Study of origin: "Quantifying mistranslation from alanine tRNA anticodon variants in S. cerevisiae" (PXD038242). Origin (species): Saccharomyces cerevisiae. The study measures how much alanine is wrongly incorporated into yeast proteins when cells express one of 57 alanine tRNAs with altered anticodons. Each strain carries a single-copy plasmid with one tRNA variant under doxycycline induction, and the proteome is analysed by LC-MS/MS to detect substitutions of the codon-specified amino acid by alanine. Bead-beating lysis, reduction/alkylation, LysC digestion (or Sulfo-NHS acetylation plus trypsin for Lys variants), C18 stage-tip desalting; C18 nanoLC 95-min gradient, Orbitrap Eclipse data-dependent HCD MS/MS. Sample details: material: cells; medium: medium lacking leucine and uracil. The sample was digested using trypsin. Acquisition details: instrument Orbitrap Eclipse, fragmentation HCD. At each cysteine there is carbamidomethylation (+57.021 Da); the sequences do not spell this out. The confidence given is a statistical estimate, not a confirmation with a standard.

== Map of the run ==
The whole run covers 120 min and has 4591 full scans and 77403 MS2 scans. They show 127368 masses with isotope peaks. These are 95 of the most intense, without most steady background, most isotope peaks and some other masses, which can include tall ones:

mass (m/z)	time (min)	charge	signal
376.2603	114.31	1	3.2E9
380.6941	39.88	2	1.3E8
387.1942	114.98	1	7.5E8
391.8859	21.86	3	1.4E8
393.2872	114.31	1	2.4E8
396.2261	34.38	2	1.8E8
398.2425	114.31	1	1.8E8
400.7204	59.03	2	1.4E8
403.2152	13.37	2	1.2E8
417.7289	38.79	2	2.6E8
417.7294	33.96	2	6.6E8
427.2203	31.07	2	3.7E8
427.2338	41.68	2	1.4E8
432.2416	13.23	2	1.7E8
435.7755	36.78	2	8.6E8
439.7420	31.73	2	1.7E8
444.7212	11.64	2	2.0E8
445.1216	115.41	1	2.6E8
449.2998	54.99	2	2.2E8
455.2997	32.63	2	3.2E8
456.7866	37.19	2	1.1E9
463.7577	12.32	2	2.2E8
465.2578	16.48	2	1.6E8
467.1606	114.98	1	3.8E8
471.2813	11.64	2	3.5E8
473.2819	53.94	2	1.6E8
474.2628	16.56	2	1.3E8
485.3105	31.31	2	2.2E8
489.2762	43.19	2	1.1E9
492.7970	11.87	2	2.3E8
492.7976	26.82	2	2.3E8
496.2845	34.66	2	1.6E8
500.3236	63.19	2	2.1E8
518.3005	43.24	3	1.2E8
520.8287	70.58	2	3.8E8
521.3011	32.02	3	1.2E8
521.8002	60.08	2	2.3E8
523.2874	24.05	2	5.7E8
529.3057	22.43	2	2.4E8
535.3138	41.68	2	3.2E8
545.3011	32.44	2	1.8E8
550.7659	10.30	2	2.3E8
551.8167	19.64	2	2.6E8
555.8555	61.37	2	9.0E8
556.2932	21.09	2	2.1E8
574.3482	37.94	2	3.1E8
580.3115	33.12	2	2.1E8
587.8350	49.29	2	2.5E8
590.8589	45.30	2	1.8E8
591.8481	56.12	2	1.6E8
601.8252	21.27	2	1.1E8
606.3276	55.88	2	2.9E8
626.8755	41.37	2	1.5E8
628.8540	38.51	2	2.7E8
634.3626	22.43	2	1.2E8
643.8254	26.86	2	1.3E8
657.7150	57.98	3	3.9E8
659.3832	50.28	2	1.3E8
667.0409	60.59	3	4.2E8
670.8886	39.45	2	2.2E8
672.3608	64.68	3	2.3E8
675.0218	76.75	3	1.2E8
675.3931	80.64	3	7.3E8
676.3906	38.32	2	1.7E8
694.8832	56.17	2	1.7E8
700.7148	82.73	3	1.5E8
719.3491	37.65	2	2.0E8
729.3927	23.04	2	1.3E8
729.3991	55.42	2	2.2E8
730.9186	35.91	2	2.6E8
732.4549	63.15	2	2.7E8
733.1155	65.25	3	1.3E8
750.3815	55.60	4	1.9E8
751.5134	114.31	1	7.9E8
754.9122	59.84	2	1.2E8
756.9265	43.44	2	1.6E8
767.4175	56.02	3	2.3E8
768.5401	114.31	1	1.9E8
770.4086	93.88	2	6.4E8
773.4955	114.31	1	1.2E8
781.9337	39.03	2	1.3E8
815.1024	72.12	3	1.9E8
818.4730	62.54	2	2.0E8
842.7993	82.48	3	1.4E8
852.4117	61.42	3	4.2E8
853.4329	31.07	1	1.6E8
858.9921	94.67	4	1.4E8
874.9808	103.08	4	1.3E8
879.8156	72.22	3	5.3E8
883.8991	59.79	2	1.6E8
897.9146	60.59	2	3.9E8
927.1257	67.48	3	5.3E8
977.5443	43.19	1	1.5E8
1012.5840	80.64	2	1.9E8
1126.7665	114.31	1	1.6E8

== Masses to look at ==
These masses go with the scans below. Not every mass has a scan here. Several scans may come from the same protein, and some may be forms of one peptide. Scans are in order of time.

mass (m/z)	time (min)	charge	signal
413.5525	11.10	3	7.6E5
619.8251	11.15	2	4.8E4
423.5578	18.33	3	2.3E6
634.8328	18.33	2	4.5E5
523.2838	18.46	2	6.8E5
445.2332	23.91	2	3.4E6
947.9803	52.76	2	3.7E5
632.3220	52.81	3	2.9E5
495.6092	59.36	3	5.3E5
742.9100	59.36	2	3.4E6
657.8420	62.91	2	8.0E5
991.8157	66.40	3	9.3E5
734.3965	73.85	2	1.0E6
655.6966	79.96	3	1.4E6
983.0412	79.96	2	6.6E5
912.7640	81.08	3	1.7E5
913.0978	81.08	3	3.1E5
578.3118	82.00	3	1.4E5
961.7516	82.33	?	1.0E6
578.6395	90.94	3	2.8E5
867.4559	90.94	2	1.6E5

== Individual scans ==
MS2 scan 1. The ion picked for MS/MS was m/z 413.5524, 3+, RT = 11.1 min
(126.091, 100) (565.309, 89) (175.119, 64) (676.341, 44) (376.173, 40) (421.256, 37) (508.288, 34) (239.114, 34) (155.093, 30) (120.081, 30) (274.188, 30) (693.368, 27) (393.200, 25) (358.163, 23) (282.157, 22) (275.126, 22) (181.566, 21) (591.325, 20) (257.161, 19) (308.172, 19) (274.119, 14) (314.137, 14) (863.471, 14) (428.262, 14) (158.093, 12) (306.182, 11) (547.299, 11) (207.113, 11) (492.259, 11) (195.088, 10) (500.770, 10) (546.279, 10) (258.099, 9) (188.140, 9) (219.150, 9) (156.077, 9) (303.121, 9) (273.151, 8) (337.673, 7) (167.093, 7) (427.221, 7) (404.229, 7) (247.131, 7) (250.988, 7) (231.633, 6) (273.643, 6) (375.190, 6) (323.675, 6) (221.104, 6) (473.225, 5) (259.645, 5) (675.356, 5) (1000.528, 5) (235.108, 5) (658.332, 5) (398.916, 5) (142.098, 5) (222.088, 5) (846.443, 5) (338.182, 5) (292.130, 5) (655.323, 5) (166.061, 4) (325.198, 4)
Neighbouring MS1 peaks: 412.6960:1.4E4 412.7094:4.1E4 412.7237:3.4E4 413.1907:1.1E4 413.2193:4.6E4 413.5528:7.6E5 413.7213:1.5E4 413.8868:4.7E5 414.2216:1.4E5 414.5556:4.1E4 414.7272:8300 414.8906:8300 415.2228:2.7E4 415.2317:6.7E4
Labelled peaks: 175.119 y1 +R, 274.188 y2 +V, 421.256 y3 +F, 508.288 y4 +S, 565.309 y5 +G, 693.368 y6 +Q, 863.471 y7 +K(ac), 1000.528 y8 +H, 500.770 y8 2+, 239.114 b2 +TH, 376.173 b3 +H, 546.279 b4 +K(ac), 273.643 b4 2+, 337.673 b5 2+ +Q, 158.093 y1-NH3, 257.161 y2-NH3, 404.229 y3-NH3, 547.299 y5-H2O, 675.356 y6-H2O, 676.341 y6-NH3, 338.182 y6-H2O 2+, 846.443 y7-NH3, 492.259 y8-NH3 2+, 221.104 b2-H2O, 358.163 b3-H2O, 207.113 int(SF-CO), 235.108 int(SF), 247.131 int(HH-CO), 274.119 int(GSF-H2O), 275.126 int(HH), 292.130 int(GSF), 308.172 int(HK(ac)), 120.081 imm F, 126.091 imm K(ac)-NH3
Candidate: THHK(ac)QGSFVR - 99%

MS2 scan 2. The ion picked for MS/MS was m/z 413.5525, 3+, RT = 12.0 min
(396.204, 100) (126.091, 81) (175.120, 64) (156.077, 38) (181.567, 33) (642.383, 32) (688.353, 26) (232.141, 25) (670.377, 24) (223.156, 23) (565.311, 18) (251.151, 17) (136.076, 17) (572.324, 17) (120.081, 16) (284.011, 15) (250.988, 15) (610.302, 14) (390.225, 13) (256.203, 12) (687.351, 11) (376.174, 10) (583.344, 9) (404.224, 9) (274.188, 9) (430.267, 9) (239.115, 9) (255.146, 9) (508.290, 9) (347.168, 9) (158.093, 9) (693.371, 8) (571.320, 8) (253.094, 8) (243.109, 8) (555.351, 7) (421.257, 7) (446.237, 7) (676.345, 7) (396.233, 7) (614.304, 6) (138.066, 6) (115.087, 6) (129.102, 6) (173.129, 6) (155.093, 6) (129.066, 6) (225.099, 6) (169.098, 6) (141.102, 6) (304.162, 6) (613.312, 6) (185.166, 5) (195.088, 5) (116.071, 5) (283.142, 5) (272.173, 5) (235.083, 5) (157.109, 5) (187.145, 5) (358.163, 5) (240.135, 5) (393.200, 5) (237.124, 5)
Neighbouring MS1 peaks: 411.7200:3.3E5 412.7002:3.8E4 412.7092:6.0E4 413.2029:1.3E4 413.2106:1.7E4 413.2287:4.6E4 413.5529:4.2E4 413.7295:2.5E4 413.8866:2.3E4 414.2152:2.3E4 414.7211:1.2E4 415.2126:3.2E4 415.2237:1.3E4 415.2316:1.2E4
Same precursor as scan 1. Shared peaks include scan 1's b2, b3, y1, y2, y3, y4, y5 and y6.
Labelled peaks: 175.120 y1 +R, 274.188 y2 +V, 421.257 y3 +F, 508.290 y4 +S, 565.311 y5 +G, 693.371 y6 +Q, 239.115 b2 +TH, 376.174 b3 +H, 157.109 y1-H2O, 158.093 y1-NH3, 676.345 y6-NH3, 358.163 b3-H2O, 120.081 imm F, 126.091 imm K(ac)-NH3
Candidate: THHK(ac)QGSFVR - 99%

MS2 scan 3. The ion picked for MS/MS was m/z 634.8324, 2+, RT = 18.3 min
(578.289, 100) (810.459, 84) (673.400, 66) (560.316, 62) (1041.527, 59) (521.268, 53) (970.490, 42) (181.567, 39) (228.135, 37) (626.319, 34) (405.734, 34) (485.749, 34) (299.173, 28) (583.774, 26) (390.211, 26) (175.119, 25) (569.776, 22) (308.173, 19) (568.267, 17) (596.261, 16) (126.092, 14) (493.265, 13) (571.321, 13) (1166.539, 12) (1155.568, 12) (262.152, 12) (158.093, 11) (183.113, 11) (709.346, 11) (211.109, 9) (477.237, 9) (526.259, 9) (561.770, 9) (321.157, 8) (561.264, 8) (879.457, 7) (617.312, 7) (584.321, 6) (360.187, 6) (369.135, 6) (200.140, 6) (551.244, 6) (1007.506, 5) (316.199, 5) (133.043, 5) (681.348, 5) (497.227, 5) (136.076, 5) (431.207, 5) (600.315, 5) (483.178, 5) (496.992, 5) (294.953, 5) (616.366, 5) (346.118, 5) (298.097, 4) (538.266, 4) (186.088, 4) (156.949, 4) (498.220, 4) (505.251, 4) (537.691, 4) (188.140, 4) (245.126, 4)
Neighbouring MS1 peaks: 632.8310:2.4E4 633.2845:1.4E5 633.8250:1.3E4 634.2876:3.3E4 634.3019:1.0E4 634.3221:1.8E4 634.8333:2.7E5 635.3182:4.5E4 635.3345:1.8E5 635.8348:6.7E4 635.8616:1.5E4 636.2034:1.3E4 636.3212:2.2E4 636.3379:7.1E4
Labelled peaks: 175.119 y1 +R, 262.152 y2 +S, 390.211 y3 +Q, 560.316 y4 +K(ac), 673.400 y5 +L, 810.459 y6 +H, 405.734 y6 2+, 970.490 y7 +C, 485.749 y7 2+, 1041.527 y8 +A, 521.268 y8 2+, 1155.568 y9 +N, 578.289 y9 2+, 228.135 b2 +IN, 299.173 b3 +A, 596.261 b5 +CH, 709.346 b6 +L, 879.457 b7 +K(ac), 1007.506 b8 +Q, 158.093 y1-NH3, 245.126 y2-NH3, 477.237 y7-NH3 2+, 569.776 y9-NH3 2+, 211.109 b2-NH3, 200.140 a2, 568.267 a5, 681.348 a6, 626.319 precursor-NH3 2+, 186.088 int(NA), 298.097 int(CH), 346.118 int(NAC), 369.135 int(ACH), 483.178 int(NACH), 126.092 imm K(ac)-NH3, 133.043 imm C(cam)
Candidate: INACHLK(ac)QSR - 99%

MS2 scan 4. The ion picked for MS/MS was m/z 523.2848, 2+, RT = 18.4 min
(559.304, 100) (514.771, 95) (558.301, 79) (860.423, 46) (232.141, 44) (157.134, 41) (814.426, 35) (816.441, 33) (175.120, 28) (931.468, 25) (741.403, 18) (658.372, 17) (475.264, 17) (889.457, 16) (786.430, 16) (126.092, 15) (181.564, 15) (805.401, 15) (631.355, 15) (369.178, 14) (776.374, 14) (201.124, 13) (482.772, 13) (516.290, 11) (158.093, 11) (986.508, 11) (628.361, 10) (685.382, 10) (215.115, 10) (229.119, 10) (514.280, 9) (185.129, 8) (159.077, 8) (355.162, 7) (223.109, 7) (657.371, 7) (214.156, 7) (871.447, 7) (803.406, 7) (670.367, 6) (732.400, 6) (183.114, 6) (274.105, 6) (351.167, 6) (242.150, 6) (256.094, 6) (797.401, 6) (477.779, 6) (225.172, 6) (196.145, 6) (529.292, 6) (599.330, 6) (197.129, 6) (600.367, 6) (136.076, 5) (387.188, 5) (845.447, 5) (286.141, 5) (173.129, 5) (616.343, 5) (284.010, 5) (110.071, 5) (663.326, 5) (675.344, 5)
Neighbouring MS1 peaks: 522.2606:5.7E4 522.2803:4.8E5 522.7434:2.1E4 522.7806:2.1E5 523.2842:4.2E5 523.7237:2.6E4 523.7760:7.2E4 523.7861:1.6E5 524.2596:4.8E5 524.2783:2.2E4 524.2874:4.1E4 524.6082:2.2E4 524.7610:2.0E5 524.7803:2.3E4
Labelled peaks: 175.120 y1 +R, 232.141 y2 +G, 616.343 y6, 776.374 y7 +C, 889.457 y8 +L, 529.292 b4, 628.361 b5 +V, 685.382 b6 +G, 814.426 b7 +E, 871.447 b8 +G, 158.093 y1-NH3, 215.115 y2-NH3, 797.401 b7-NH3, 600.367 a5, 786.430 a7, 514.280 precursor-H2O 2+, 514.771 precursor-NH3 2+
Candidate: RLCVVGEGR - 99%
Likely co-fragmented peptide: LDGTVPSAQR, charge 2, m/z 522.28; its peaks: 229.119 b2, 286.141 b3, 387.188 b4, 558.301 y5, 657.371 y6

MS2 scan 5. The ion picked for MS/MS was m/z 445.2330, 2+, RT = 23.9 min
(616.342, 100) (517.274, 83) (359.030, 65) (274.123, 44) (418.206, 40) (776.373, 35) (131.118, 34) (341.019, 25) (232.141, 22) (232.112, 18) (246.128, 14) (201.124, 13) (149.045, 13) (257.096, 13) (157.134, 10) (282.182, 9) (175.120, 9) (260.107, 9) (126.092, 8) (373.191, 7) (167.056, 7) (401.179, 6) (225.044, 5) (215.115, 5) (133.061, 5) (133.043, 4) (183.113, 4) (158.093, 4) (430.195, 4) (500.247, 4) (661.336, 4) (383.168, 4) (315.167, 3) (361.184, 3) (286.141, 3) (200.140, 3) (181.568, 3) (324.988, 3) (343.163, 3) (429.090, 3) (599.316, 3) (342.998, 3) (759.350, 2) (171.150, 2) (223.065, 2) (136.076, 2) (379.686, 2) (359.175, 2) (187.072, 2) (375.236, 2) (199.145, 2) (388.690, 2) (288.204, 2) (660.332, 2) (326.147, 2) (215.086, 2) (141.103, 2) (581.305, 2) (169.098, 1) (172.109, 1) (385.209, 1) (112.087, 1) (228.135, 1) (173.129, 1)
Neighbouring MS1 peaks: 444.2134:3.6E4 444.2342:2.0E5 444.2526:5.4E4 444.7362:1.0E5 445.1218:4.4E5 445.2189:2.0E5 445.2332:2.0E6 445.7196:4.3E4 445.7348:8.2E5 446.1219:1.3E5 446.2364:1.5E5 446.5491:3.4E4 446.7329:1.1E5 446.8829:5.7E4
Relative to scan 4, this peptide measures about 156.10 Da lighter. Recurring here: that scan's y1, y2, y6 and y7. Shifted by that mass: that scan's b4 to 373.191 (b3 here).
Labelled peaks: 175.120 y1 +R, 232.141 y2 +G, 361.184 y3 +E, 418.206 y4 +G, 517.274 y5 +V, 616.342 y6 +V, 776.373 y7 +C, 388.690 y7 2+, 274.123 b2 +LC, 373.191 b3 +V, 158.093 y1-NH3, 215.115 y2-NH3, 401.179 y4-NH3, 500.247 y5-NH3, 599.316 y6-NH3, 759.350 y7-NH3, 379.686 y7-H2O 2+, 246.128 a2, 171.150 int(VV-CO), 187.072 int(GE), 199.145 int(VV), 232.112 int(CV-CO), 260.107 int(CV), 286.141 int(VGE), 343.163 int(VGEG), 359.175 int(CVV), 385.209 int(VVGE), 112.087 imm R-NH3, 133.043 imm C(cam)
Candidate: LCVVGEGR - 99%

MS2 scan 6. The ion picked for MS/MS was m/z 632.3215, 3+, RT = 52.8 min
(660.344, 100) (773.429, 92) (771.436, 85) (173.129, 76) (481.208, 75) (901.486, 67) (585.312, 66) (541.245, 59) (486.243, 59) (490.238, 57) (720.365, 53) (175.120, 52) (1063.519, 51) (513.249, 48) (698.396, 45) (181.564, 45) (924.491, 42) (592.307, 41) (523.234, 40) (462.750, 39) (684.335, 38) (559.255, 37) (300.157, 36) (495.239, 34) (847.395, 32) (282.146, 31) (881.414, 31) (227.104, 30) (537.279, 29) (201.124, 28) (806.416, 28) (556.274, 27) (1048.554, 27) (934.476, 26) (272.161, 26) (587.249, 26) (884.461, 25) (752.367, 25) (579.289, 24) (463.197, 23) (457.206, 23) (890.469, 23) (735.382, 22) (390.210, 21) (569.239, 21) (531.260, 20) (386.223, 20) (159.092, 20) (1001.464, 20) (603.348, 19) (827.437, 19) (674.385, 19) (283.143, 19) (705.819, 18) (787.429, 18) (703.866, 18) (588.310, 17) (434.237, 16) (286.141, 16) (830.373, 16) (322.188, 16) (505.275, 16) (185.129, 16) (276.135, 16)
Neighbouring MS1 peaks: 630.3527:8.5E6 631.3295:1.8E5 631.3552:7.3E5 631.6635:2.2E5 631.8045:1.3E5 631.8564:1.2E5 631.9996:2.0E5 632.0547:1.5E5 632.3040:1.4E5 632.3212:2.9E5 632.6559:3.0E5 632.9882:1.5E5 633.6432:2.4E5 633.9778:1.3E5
Labelled peaks: 175.120 y1 +R, 490.238 y4 +NNS, 660.344 y5 +K(ac), 773.429 y6 +I, 901.486 y7 +Q, 1048.554 y8 +F, 457.206 b4, 556.274 b5 +V, 684.335 b6 +Q, 847.395 b7 +Y, 884.461 y7-NH3, 830.373 b7-NH3
Candidate: NGDK(ac)VQYFQIK(ac)NNSR - 65%

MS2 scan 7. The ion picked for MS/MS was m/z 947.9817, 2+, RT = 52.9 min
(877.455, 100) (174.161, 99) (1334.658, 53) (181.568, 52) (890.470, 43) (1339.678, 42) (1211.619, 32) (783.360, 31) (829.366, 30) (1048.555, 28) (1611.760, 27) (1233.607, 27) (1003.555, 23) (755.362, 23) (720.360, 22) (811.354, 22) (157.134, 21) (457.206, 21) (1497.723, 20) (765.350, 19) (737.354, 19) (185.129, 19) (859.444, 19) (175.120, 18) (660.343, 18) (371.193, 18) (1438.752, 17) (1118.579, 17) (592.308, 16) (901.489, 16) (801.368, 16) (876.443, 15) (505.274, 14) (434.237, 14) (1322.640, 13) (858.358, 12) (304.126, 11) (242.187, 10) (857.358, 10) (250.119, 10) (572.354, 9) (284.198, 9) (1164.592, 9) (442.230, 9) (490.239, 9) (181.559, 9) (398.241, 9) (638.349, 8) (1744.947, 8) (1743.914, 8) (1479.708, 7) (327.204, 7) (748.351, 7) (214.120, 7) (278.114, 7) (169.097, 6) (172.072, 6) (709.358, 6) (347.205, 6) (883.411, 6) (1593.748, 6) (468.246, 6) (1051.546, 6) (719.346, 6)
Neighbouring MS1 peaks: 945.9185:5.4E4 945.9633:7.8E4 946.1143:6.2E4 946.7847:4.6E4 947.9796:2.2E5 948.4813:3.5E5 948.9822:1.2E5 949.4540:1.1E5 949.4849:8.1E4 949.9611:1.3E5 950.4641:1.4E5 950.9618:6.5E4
Labelled peaks: 175.120 y1 +R, 490.239 y4 +NNS, 660.343 y5 +K(ac), 901.489 y7 +QI, 1048.555 y8 +F, 1211.619 y9 +Y, 1339.678 y10 +Q, 1438.752 y11 +V, 172.072 b2 +NG, 457.206 b4 +DK(ac)
Candidate: NGDK(ac)VQYFQIK(ac)NNSR - 90%

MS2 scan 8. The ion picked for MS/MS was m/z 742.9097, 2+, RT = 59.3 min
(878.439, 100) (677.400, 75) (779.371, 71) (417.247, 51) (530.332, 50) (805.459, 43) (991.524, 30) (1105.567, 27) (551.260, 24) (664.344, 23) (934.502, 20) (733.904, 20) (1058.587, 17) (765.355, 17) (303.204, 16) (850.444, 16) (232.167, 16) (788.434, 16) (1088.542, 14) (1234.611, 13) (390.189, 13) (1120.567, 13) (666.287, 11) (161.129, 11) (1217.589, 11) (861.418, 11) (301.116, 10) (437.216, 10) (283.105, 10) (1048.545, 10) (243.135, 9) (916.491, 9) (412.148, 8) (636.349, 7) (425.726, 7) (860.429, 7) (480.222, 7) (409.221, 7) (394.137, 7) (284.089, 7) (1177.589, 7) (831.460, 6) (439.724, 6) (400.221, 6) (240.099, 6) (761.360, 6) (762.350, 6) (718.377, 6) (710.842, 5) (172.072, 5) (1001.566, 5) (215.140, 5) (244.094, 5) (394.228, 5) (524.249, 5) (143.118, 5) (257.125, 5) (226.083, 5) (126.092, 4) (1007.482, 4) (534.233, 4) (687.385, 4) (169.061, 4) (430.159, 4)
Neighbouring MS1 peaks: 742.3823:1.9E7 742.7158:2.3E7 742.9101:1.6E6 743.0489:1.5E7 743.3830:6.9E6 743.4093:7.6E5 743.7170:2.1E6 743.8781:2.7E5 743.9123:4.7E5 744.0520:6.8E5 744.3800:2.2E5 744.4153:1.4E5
Labelled peaks: 718.377 y6, 831.460 y7 +L, 1001.566 y9 +GL, 1058.587 y10 +G, 257.125 b3 +QGA, 169.061 b2-NH3, 240.099 b3-NH3, 409.221 b4-H2O, 524.249 b6-NH3, 636.349 b7-H2O, 733.904 precursor-H2O 2+, 126.092 imm K(ac)-NH3, 143.118 imm K(ac)
Candidate: QGAK(ac)GGLLESVVER - 90%

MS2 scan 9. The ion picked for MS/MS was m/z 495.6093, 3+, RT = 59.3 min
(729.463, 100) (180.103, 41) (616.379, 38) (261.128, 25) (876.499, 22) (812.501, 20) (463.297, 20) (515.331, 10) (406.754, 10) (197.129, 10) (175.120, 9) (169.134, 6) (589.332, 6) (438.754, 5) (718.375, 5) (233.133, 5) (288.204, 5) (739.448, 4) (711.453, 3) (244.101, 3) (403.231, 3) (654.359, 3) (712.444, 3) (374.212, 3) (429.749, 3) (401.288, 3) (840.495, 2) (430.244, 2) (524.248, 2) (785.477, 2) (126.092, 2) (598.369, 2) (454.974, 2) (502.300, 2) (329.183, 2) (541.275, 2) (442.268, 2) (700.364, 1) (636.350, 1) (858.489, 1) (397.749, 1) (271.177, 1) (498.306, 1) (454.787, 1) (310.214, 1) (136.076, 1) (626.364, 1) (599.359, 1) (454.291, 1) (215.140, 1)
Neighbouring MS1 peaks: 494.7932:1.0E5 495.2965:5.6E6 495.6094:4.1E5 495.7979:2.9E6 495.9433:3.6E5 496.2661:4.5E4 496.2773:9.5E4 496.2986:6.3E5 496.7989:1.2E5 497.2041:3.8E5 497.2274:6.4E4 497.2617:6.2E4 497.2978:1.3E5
Labelled peaks: 175.120 y1 +R, 403.231 y3 +VE, 502.300 y4 +V, 589.332 y5 +S, 718.375 y6 +E, 541.275 b6, 654.359 b7 +L, 700.364 y6-H2O, 524.248 b6-NH3, 636.350 b7-H2O, 626.364 a7, 126.092 imm K(ac)-NH3
Candidate: QGAK(ac)GGLLESVVER - 55%; or (ac)-QGAKGGLLESVVER - 30%

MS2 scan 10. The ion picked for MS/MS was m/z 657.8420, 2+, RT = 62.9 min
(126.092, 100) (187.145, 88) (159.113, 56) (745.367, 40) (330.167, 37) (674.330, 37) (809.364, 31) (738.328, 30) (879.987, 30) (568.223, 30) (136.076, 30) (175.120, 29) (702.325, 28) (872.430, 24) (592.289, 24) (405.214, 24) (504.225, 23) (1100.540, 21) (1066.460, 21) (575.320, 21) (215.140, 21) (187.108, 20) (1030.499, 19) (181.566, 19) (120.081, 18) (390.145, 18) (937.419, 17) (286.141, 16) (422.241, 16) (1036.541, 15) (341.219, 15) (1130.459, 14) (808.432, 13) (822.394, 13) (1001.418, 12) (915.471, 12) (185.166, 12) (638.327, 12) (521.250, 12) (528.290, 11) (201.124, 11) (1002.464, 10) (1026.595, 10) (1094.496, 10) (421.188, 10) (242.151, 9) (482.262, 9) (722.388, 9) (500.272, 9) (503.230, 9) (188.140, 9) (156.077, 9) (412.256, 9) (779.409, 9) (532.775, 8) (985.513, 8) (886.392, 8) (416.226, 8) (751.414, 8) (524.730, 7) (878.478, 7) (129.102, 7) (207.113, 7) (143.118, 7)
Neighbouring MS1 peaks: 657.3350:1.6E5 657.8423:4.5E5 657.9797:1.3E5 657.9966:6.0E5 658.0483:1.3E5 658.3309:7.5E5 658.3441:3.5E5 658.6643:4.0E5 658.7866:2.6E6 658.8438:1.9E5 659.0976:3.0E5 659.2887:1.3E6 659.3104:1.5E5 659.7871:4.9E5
Labelled peaks: 156.077 y1 +H, 390.145 y3 +SM(ox), 503.230 y4 +L, 702.325 y6 +AQ, 872.430 y8 +GI, 985.513 y9 +L, 1100.540 y10 +D, 215.140 b2 +TI, 330.167 b3 +D, 500.272 b5 +LG, 638.327 y6-CH4SO, 751.414 y7-CH4SO, 808.432 y8-CH4SO, 1036.541 y10-CH4SO, 482.262 b5-H2O, 187.145 a2, 242.151 int(GIA), 286.141 int(DLG)
Candidate: TIDLGIAQLSM(ox)H - 99%

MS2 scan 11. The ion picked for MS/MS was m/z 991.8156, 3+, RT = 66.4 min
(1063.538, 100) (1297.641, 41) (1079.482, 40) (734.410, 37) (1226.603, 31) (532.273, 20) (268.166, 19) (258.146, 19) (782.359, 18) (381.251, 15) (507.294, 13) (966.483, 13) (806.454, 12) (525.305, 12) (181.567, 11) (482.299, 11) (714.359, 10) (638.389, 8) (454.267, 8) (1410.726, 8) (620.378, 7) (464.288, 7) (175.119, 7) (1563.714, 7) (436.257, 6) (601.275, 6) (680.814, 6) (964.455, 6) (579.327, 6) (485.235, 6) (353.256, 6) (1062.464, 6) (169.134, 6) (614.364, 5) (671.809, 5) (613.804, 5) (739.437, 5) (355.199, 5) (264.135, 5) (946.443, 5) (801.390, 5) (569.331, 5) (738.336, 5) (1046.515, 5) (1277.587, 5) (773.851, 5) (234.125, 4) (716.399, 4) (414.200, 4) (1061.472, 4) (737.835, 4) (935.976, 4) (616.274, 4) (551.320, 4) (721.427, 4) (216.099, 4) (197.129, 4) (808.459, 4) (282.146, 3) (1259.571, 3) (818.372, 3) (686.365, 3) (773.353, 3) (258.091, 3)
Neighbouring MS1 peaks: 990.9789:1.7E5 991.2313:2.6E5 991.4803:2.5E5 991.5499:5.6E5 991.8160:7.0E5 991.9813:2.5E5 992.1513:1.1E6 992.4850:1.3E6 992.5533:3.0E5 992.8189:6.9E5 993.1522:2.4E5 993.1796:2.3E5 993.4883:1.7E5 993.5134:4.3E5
Labelled peaks: 175.119 y1 +R, 579.327 y5, 806.454 y7 +GK(ac), 966.483 y8 +C, 1063.538 y9 +P, 532.273 y9 2+, 1226.603 y10 +Y, 613.804 y10 2+, 1297.641 y11 +A, 1410.726 y12 +I, 601.275 b5, 714.359 b6 +L, 801.390 b7 +S, 964.455 b8 +Y, 1079.482 b9 +D, 1277.587 b11 +PT, 1563.714 b14 +TNA, 782.359 b14 2+, 1046.515 y9-NH3, 946.443 b8-H2O, 1061.472 b9-H2O, 1062.464 b9-NH3, 1259.571 b11-H2O, 680.814 b12-H2O 2+, 737.835 b13-H2O 2+, 773.353 b14-H2O 2+, 773.851 b14-NH3 2+, 234.125 a2, 686.365 a6, 216.099 int(TN), 258.091 int(PC), 258.146 int(K(ac)S), 414.200 int(PTTN), 485.235 int(PTTNA), 738.336 b13-H2O 2+ M+1
Candidate: NFTTHLSYDPTTNAIAYPCGK(ac)SAFVR - 99%

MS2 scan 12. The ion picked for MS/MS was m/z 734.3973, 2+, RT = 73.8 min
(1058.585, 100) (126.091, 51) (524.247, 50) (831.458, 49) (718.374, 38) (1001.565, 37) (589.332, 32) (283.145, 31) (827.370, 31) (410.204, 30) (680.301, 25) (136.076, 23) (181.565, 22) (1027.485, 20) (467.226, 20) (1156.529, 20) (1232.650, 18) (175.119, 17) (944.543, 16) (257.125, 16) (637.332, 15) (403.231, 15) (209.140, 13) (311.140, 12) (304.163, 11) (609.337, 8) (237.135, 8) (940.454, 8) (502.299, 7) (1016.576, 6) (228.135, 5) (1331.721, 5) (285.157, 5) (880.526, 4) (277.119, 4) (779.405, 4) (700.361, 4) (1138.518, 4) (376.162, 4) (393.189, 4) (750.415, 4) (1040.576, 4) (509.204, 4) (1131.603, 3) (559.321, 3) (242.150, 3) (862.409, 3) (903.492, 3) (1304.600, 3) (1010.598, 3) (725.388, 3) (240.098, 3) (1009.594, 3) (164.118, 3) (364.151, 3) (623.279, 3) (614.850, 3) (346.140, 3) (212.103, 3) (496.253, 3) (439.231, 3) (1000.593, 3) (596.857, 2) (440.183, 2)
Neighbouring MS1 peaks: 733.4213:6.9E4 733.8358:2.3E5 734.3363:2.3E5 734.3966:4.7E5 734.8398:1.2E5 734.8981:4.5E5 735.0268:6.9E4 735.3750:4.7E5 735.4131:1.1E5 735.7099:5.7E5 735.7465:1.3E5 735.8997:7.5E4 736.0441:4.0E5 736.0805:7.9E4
Compared with scan 8, the neutral mass is about 17.02 Da lighter. Recurring here: scan 8's y6, y7, y9 and y10. Shifted by that mass: that scan's b3 to 240.098.
Labelled peaks: 175.119 y1 +R, 304.163 y2 +E, 403.231 y3 +V, 502.299 y4 +V, 589.332 y5 +S, 718.374 y6 +E, 831.458 y7 +L, 944.543 y8 +L, 1001.565 y9 +G, 1058.585 y10 +G, 614.850 y11 2+ +K(ac), 240.098 b3 +(pyro)-QGA, 410.204 b4 +K(ac), 467.226 b5 +G, 524.247 b6 +G, 637.332 b7 +L, 750.415 b8 +L, 700.361 y6-H2O, 1040.576 y10-H2O, 212.103 a3, 439.231 a5, 496.253 a6, 609.337 a7, 725.388 precursor-H2O 2+, 228.135 int(K(ac)G), 242.150 int(AK(ac)), 285.157 int(K(ac)GG), 126.091 imm K(ac)-NH3
Candidate: (pyro)-QGAK(ac)GGLLESVVER - 99%

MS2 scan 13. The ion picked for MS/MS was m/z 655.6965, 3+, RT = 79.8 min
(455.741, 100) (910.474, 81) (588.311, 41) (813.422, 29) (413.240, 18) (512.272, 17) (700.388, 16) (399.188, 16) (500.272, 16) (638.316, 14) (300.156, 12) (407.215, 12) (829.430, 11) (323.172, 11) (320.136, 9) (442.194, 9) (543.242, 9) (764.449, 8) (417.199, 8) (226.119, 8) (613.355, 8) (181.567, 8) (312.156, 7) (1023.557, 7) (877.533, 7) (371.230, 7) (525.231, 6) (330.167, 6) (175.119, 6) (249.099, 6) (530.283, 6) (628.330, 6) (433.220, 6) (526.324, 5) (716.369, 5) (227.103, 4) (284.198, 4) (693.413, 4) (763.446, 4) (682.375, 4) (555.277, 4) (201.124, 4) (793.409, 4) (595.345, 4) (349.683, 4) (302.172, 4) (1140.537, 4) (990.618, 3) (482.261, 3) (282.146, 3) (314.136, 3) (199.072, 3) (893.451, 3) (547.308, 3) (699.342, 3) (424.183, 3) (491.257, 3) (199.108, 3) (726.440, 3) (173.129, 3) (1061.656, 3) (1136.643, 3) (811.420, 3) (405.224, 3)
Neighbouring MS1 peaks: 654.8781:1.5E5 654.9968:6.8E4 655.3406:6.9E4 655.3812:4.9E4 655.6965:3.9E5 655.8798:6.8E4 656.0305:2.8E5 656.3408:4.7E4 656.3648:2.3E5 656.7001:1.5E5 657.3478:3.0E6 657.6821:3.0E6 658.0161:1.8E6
Labelled peaks: 175.119 y1 +R, 491.257 y4 +STQ, 588.311 y5 +P, 716.369 y6 +Q, 813.422 y7 +P, 407.215 y7 2+, 910.474 y8 +P, 455.741 y8 2+, 1023.557 y9 +I, 1136.643 y10 +I, 330.167 b3 +(ac)-SSI, 417.199 b4 +S, 530.283 b5 +L, 700.388 b6 +K(ac), 829.430 b7 +E, 699.342 y6-NH3, 349.683 y6-H2O 2+, 893.451 y8-NH3, 199.072 b2-H2O, 312.156 b3-H2O, 399.188 b4-H2O, 512.272 b5-H2O, 682.375 b6-H2O, 811.420 b7-H2O, 302.172 a3, 173.129 int(SI-CO), 201.124 int(SI), 226.119 int(PQ), 282.146 int(K(ac)E-H2O), 284.198 int(LK(ac)), 300.156 int(K(ac)E), 323.172 int(PPQ), 371.230 int(SLK(ac)), 413.240 int(LK(ac)E), 500.272 int(SLK(ac)E), 526.324 int(LK(ac)EI)
Candidate: (ac)-SSISLK(ac)EIIPPQPSTQR - 99%

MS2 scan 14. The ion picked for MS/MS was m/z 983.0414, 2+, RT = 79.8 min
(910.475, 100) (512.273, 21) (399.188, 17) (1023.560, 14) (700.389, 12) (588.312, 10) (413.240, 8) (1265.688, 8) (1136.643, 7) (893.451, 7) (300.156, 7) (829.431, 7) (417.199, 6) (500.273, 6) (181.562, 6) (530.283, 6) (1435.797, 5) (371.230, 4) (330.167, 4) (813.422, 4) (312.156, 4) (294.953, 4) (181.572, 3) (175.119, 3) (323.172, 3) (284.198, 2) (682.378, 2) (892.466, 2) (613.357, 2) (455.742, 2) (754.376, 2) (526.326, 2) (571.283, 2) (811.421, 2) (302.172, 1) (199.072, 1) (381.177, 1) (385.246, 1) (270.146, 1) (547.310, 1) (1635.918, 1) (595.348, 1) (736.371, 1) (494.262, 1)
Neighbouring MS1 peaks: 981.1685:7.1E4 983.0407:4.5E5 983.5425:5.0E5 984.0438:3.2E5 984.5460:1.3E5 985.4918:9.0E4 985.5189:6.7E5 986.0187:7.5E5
The same neutral mass as scan 13, at another charge and at about the same time. Shared peaks include scan 13's b7, y1, y5, y7, y8, y8 2+, y9 and y10.
Labelled peaks: 175.119 y1 +R, 588.312 y5, 813.422 y7 +PQ, 910.475 y8 +P, 455.742 y8 2+, 1023.560 y9 +I, 1136.643 y10 +I, 1265.688 y11 +E, 1435.797 y12 +K(ac), 1635.918 y14 +SL, 330.167 b3 +(ac)-SSI, 417.199 b4 +S, 530.283 b5 +L, 700.389 b6 +K(ac), 829.431 b7 +E, 571.283 y5-NH3, 892.466 y8-H2O, 893.451 y8-NH3, 199.072 b2-H2O, 312.156 b3-H2O, 399.188 b4-H2O, 682.378 b6-H2O, 811.421 b7-H2O, 302.172 a3, 284.198 int(LK(ac)), 300.156 int(K(ac)E), 323.172 int(PPQ), 371.230 int(SLK(ac)), 413.240 int(LK(ac)E), 500.273 int(SLK(ac)E), 526.326 int(LK(ac)EI)
Candidate: (ac)-SSISLK(ac)EIIPPQPSTQR - 99%

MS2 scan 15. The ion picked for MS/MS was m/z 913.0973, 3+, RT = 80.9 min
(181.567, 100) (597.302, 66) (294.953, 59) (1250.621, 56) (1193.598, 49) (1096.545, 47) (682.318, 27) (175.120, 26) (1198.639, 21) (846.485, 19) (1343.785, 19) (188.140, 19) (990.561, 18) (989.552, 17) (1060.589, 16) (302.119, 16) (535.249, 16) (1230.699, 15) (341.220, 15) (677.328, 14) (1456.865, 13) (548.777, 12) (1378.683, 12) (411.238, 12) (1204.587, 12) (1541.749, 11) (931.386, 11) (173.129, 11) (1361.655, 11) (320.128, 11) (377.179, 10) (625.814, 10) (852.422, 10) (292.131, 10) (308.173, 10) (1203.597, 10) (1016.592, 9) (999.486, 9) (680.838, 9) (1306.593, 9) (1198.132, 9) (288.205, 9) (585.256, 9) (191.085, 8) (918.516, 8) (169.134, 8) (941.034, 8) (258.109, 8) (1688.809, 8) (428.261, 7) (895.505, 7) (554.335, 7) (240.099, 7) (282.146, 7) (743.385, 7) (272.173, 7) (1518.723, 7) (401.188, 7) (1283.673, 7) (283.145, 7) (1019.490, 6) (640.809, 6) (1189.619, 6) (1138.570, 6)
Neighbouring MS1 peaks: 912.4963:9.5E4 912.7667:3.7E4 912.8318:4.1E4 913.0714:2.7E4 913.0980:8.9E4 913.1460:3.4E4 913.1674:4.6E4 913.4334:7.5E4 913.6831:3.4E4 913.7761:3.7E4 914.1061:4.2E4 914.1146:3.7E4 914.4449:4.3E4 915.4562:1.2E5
Labelled peaks: 175.120 y1 +R, 377.179 y3 +SD, 535.249 y5 +SA, 682.318 y6 +F, 852.422 y7 +K(ac), 999.486 y8 +F, 1096.545 y9 +P, 548.777 y9 2+, 1193.598 y10 +P, 597.302 y10 2+, 1250.621 y11 +G, 625.814 y11 2+, 1378.683 y12 +Q, 1541.749 y13 +Y, 1688.809 y14 +F, 320.128 b3 +SMT, 1361.655 y12-NH3, 680.838 y12-H2O 2+, 302.119 b3-H2O, 401.188 b4-H2O, 931.386 b10-H2O, 191.085 a2, 292.131 a3
Candidate: SMTVGDDGSVVFYQGPPFK(ac)FSASDR selected as M+1 - 99%

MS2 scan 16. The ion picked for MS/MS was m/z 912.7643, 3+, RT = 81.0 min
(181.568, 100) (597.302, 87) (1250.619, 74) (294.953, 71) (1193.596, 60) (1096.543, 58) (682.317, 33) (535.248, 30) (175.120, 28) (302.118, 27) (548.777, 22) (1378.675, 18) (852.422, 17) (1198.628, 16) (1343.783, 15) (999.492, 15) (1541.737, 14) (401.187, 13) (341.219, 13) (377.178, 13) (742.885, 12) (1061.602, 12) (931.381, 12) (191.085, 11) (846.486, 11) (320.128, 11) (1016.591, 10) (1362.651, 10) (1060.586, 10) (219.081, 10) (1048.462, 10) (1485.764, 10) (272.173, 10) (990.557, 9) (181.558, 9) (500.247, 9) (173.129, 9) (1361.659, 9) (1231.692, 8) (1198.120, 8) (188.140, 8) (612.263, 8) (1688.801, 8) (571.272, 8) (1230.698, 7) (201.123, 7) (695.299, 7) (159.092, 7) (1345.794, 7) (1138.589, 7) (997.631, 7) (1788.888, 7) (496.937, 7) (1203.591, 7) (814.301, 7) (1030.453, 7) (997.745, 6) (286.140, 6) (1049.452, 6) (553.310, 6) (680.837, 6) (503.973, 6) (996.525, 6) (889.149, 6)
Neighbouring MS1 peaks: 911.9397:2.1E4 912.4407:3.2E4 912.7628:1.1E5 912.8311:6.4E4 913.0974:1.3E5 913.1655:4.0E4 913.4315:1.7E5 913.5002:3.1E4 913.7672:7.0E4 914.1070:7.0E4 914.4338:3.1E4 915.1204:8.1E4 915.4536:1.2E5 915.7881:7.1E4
Labelled peaks: 175.120 y1 +R, 377.178 y3 +SD, 535.248 y5 +SA, 682.317 y6 +F, 852.422 y7 +K(ac), 999.492 y8 +F, 500.247 y8 2+, 1096.543 y9 +P, 548.777 y9 2+, 1193.596 y10 +P, 597.302 y10 2+, 1250.619 y11 +G, 1378.675 y12 +Q, 1541.737 y13 +Y, 1688.801 y14 +F, 219.081 b2 +SM, 320.128 b3 +T, 1048.462 b11, 1361.659 y12-NH3, 680.837 y12-H2O 2+, 302.118 b3-H2O, 401.187 b4-H2O, 931.381 b10-H2O, 1030.453 b11-H2O, 191.085 a2, 173.129 int(TV-CO), 201.123 int(TV), 1362.651 y12-NH3 M+1
Candidate: SMTVGDDGSVVFYQGPPFK(ac)FSASDR - 99%

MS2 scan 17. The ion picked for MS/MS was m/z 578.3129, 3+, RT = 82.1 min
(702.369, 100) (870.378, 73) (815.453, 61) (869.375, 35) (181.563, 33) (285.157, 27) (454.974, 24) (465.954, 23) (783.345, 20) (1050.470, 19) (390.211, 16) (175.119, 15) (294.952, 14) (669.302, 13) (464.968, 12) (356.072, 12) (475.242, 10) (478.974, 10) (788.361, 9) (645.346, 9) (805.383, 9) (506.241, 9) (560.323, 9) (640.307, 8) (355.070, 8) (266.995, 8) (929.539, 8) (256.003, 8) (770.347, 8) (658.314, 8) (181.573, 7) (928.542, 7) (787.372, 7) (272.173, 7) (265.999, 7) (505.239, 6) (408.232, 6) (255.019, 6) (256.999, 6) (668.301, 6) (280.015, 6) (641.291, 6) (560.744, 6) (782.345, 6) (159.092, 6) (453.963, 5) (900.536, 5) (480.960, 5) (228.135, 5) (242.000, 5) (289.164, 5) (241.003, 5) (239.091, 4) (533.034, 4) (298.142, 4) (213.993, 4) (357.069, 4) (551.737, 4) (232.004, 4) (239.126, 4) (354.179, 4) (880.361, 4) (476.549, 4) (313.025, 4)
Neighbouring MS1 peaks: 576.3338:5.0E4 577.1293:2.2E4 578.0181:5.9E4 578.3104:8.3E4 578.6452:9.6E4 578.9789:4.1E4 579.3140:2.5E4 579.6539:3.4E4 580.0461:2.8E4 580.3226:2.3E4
Labelled peaks: 175.119 y1 +R, 475.242 y3 +NW, 645.346 y4 +K(ac), 702.369 y5 +G, 815.453 y6 +L, 408.232 y6 2+, 928.542 y7 +I, 658.314 b7, 805.383 b8 +F, 640.307 b7-H2O, 641.291 b7-NH3, 787.372 b8-H2O, 788.361 b8-NH3, 159.092 imm W, 929.539 y7 M+1
Candidate: NGTNLSAFILGK(ac)NWR - 99%

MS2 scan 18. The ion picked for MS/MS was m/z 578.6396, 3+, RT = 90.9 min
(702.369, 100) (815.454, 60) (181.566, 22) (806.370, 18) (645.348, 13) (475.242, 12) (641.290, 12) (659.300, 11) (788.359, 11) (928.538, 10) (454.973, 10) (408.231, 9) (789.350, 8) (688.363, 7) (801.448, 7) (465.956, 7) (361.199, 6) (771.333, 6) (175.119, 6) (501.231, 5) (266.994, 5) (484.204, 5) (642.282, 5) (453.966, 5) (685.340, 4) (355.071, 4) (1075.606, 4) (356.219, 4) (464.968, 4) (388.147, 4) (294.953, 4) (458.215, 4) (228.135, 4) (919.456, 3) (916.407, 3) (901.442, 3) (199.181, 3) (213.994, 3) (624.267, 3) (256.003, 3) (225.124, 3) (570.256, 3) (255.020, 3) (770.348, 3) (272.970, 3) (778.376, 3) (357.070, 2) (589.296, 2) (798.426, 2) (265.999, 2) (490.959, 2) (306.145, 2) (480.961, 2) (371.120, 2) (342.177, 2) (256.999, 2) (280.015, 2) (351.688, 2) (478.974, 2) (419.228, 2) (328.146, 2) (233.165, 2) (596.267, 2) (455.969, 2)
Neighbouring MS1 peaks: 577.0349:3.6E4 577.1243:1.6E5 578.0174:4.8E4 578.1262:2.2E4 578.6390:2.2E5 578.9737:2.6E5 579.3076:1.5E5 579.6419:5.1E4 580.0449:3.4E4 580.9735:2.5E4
Compared with scan 17, the neutral mass is about 0.98 Da heavier. Recurring here: scan 17's y1, y3, y4, y5, y6, y6 2+ and y7. Moved by the same mass: scan 17's b7 to 659.300, b8 to 806.370.
Labelled peaks: 175.119 y1 +R, 361.199 y2 +W, 475.242 y3 +N, 645.348 y4 +K(ac), 702.369 y5 +G, 351.688 y5 2+, 815.454 y6 +L, 408.231 y6 2+, 928.538 y7 +I, 1075.606 y8 +F, 388.147 b4, 501.231 b5 +L, 659.300 b7 +SA, 806.370 b8 +F, 919.456 b9 +I, 458.215 y3-NH3, 685.340 y5-NH3, 798.426 y6-NH3, 371.120 b4-NH3, 484.204 b5-NH3, 570.256 b6-H2O, 641.290 b7-H2O, 788.359 b8-H2O, 789.350 b8-NH3, 901.442 b9-H2O, 778.376 a8, 228.135 int(NL), 306.145 int(SAF), 342.177 int(GK(ac)N), 419.228 int(LSAF)
Candidate: N(deam)GTNLSAFILGK(ac)NWR - 80%; or NGTN(deam)LSAFILGK(ac)NWR - 10%

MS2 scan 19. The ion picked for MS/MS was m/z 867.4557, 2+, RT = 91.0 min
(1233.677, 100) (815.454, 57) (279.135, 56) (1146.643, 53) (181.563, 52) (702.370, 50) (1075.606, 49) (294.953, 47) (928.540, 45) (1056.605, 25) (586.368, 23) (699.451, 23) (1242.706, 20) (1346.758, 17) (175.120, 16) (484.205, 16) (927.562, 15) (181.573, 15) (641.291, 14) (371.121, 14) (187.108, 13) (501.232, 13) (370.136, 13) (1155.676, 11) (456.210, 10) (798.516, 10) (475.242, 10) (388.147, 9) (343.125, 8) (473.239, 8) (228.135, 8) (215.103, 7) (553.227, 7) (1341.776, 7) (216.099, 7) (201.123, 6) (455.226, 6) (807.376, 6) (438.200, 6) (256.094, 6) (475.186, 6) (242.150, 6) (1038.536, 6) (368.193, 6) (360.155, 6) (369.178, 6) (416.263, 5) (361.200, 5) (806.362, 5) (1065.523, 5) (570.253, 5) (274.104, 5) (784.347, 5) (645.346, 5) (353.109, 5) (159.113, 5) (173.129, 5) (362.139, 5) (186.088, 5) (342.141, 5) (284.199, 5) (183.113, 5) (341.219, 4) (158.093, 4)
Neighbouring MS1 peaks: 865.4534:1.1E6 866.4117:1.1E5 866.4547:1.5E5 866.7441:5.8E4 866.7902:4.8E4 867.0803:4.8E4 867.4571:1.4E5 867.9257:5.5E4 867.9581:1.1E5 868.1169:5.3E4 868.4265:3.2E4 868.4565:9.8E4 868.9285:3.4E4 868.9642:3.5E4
Relative to scan 17, this peptide measures about 0.98 Da heavier. Recurring here: that scan's y1, y3, y4, y5, y6 and y7. Moved by the same mass: that scan's b8 to 806.362.
Labelled peaks: 175.120 y1 +R, 361.200 y2 +W, 475.242 y3 +N, 645.346 y4 +K(ac), 702.370 y5 +G, 815.454 y6 +L, 928.540 y7 +I, 1075.606 y8 +F, 1146.643 y9 +A, 1233.677 y10 +S, 1346.758 y11 +L, 274.104 b3 +N(deam)GT, 388.147 b4 +N, 501.232 b5 +L, 806.362 b8 +SAF, 158.093 y1-NH3, 256.094 b3-H2O, 370.136 b4-H2O, 371.121 b4-NH3, 484.205 b5-NH3, 570.253 b6-H2O, 641.291 b7-H2O, 360.155 a4, 473.239 a5, 173.129 int(LS-CO), 183.113 int(LS-H2O), 201.123 int(LS), 216.099 int(TN), 228.135 int(NL), 284.199 int(ILG), 341.219 int(LGK(ac))
Candidate: N(deam)GTNLSAFILGK(ac)NWR - 90%

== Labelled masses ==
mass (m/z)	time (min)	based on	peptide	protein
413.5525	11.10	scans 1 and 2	THHK(ac)QGSFVR	AIP1
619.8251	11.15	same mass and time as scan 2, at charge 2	THHK(ac)QGSFVR	AIP1
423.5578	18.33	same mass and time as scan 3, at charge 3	INACHLK(ac)QSR	AIP1
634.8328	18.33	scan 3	INACHLK(ac)QSR	AIP1
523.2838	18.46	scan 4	RLCVVGEGR	AIP1
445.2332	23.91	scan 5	LCVVGEGR	AIP1
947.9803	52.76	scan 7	NGDK(ac)VQYFQIK(ac)NNSR	APE1
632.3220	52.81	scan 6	NGDK(ac)VQYFQIK(ac)NNSR (uncertain)	APE1, if the peptide is right
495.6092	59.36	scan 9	QGAK(ac)GGLLESVVER (site uncertain)	APE1
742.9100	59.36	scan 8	QGAK(ac)GGLLESVVER	APE1
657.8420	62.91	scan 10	TIDLGIAQLSM(ox)H	APE1
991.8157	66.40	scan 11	NFTTHLSYDPTTNAIAYPCGK(ac)SAFVR	AIP1
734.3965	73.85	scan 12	(pyro)-QGAK(ac)GGLLESVVER	APE1
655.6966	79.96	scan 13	(ac)-SSISLK(ac)EIIPPQPSTQR	AIP1
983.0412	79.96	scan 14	(ac)-SSISLK(ac)EIIPPQPSTQR	AIP1
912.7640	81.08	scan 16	SMTVGDDGSVVFYQGPPFK(ac)FSASDR	AIP1
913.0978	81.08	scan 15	SMTVGDDGSVVFYQGPPFK(ac)FSASDR selected as M+1	AIP1
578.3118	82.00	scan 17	NGTNLSAFILGK(ac)NWR	APE1
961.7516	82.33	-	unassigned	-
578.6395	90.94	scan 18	N(deam)GTNLSAFILGK(ac)NWR (uncertain)	APE1
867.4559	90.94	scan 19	N(deam)GTNLSAFILGK(ac)NWR	APE1

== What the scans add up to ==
- Scans 1, 2, 3, 4, 5, 11, 13, 14, 15 and 16: 7 peptides of Actin-interacting protein 1 (AIP1, P46680). These scans cover residues 2-44, 130-138, 163-172 and 176-210 of its 615 residues.
- Scans 7, 8, 9, 10, 12, 17, 18 and 19: 4 peptides of Vacuolar aminopeptidase 1 (APE1, P14904). These scans cover residues 107-121, 347-360, 437-451 and 468-479 of its 514 residues. Scan 6 may belong here too.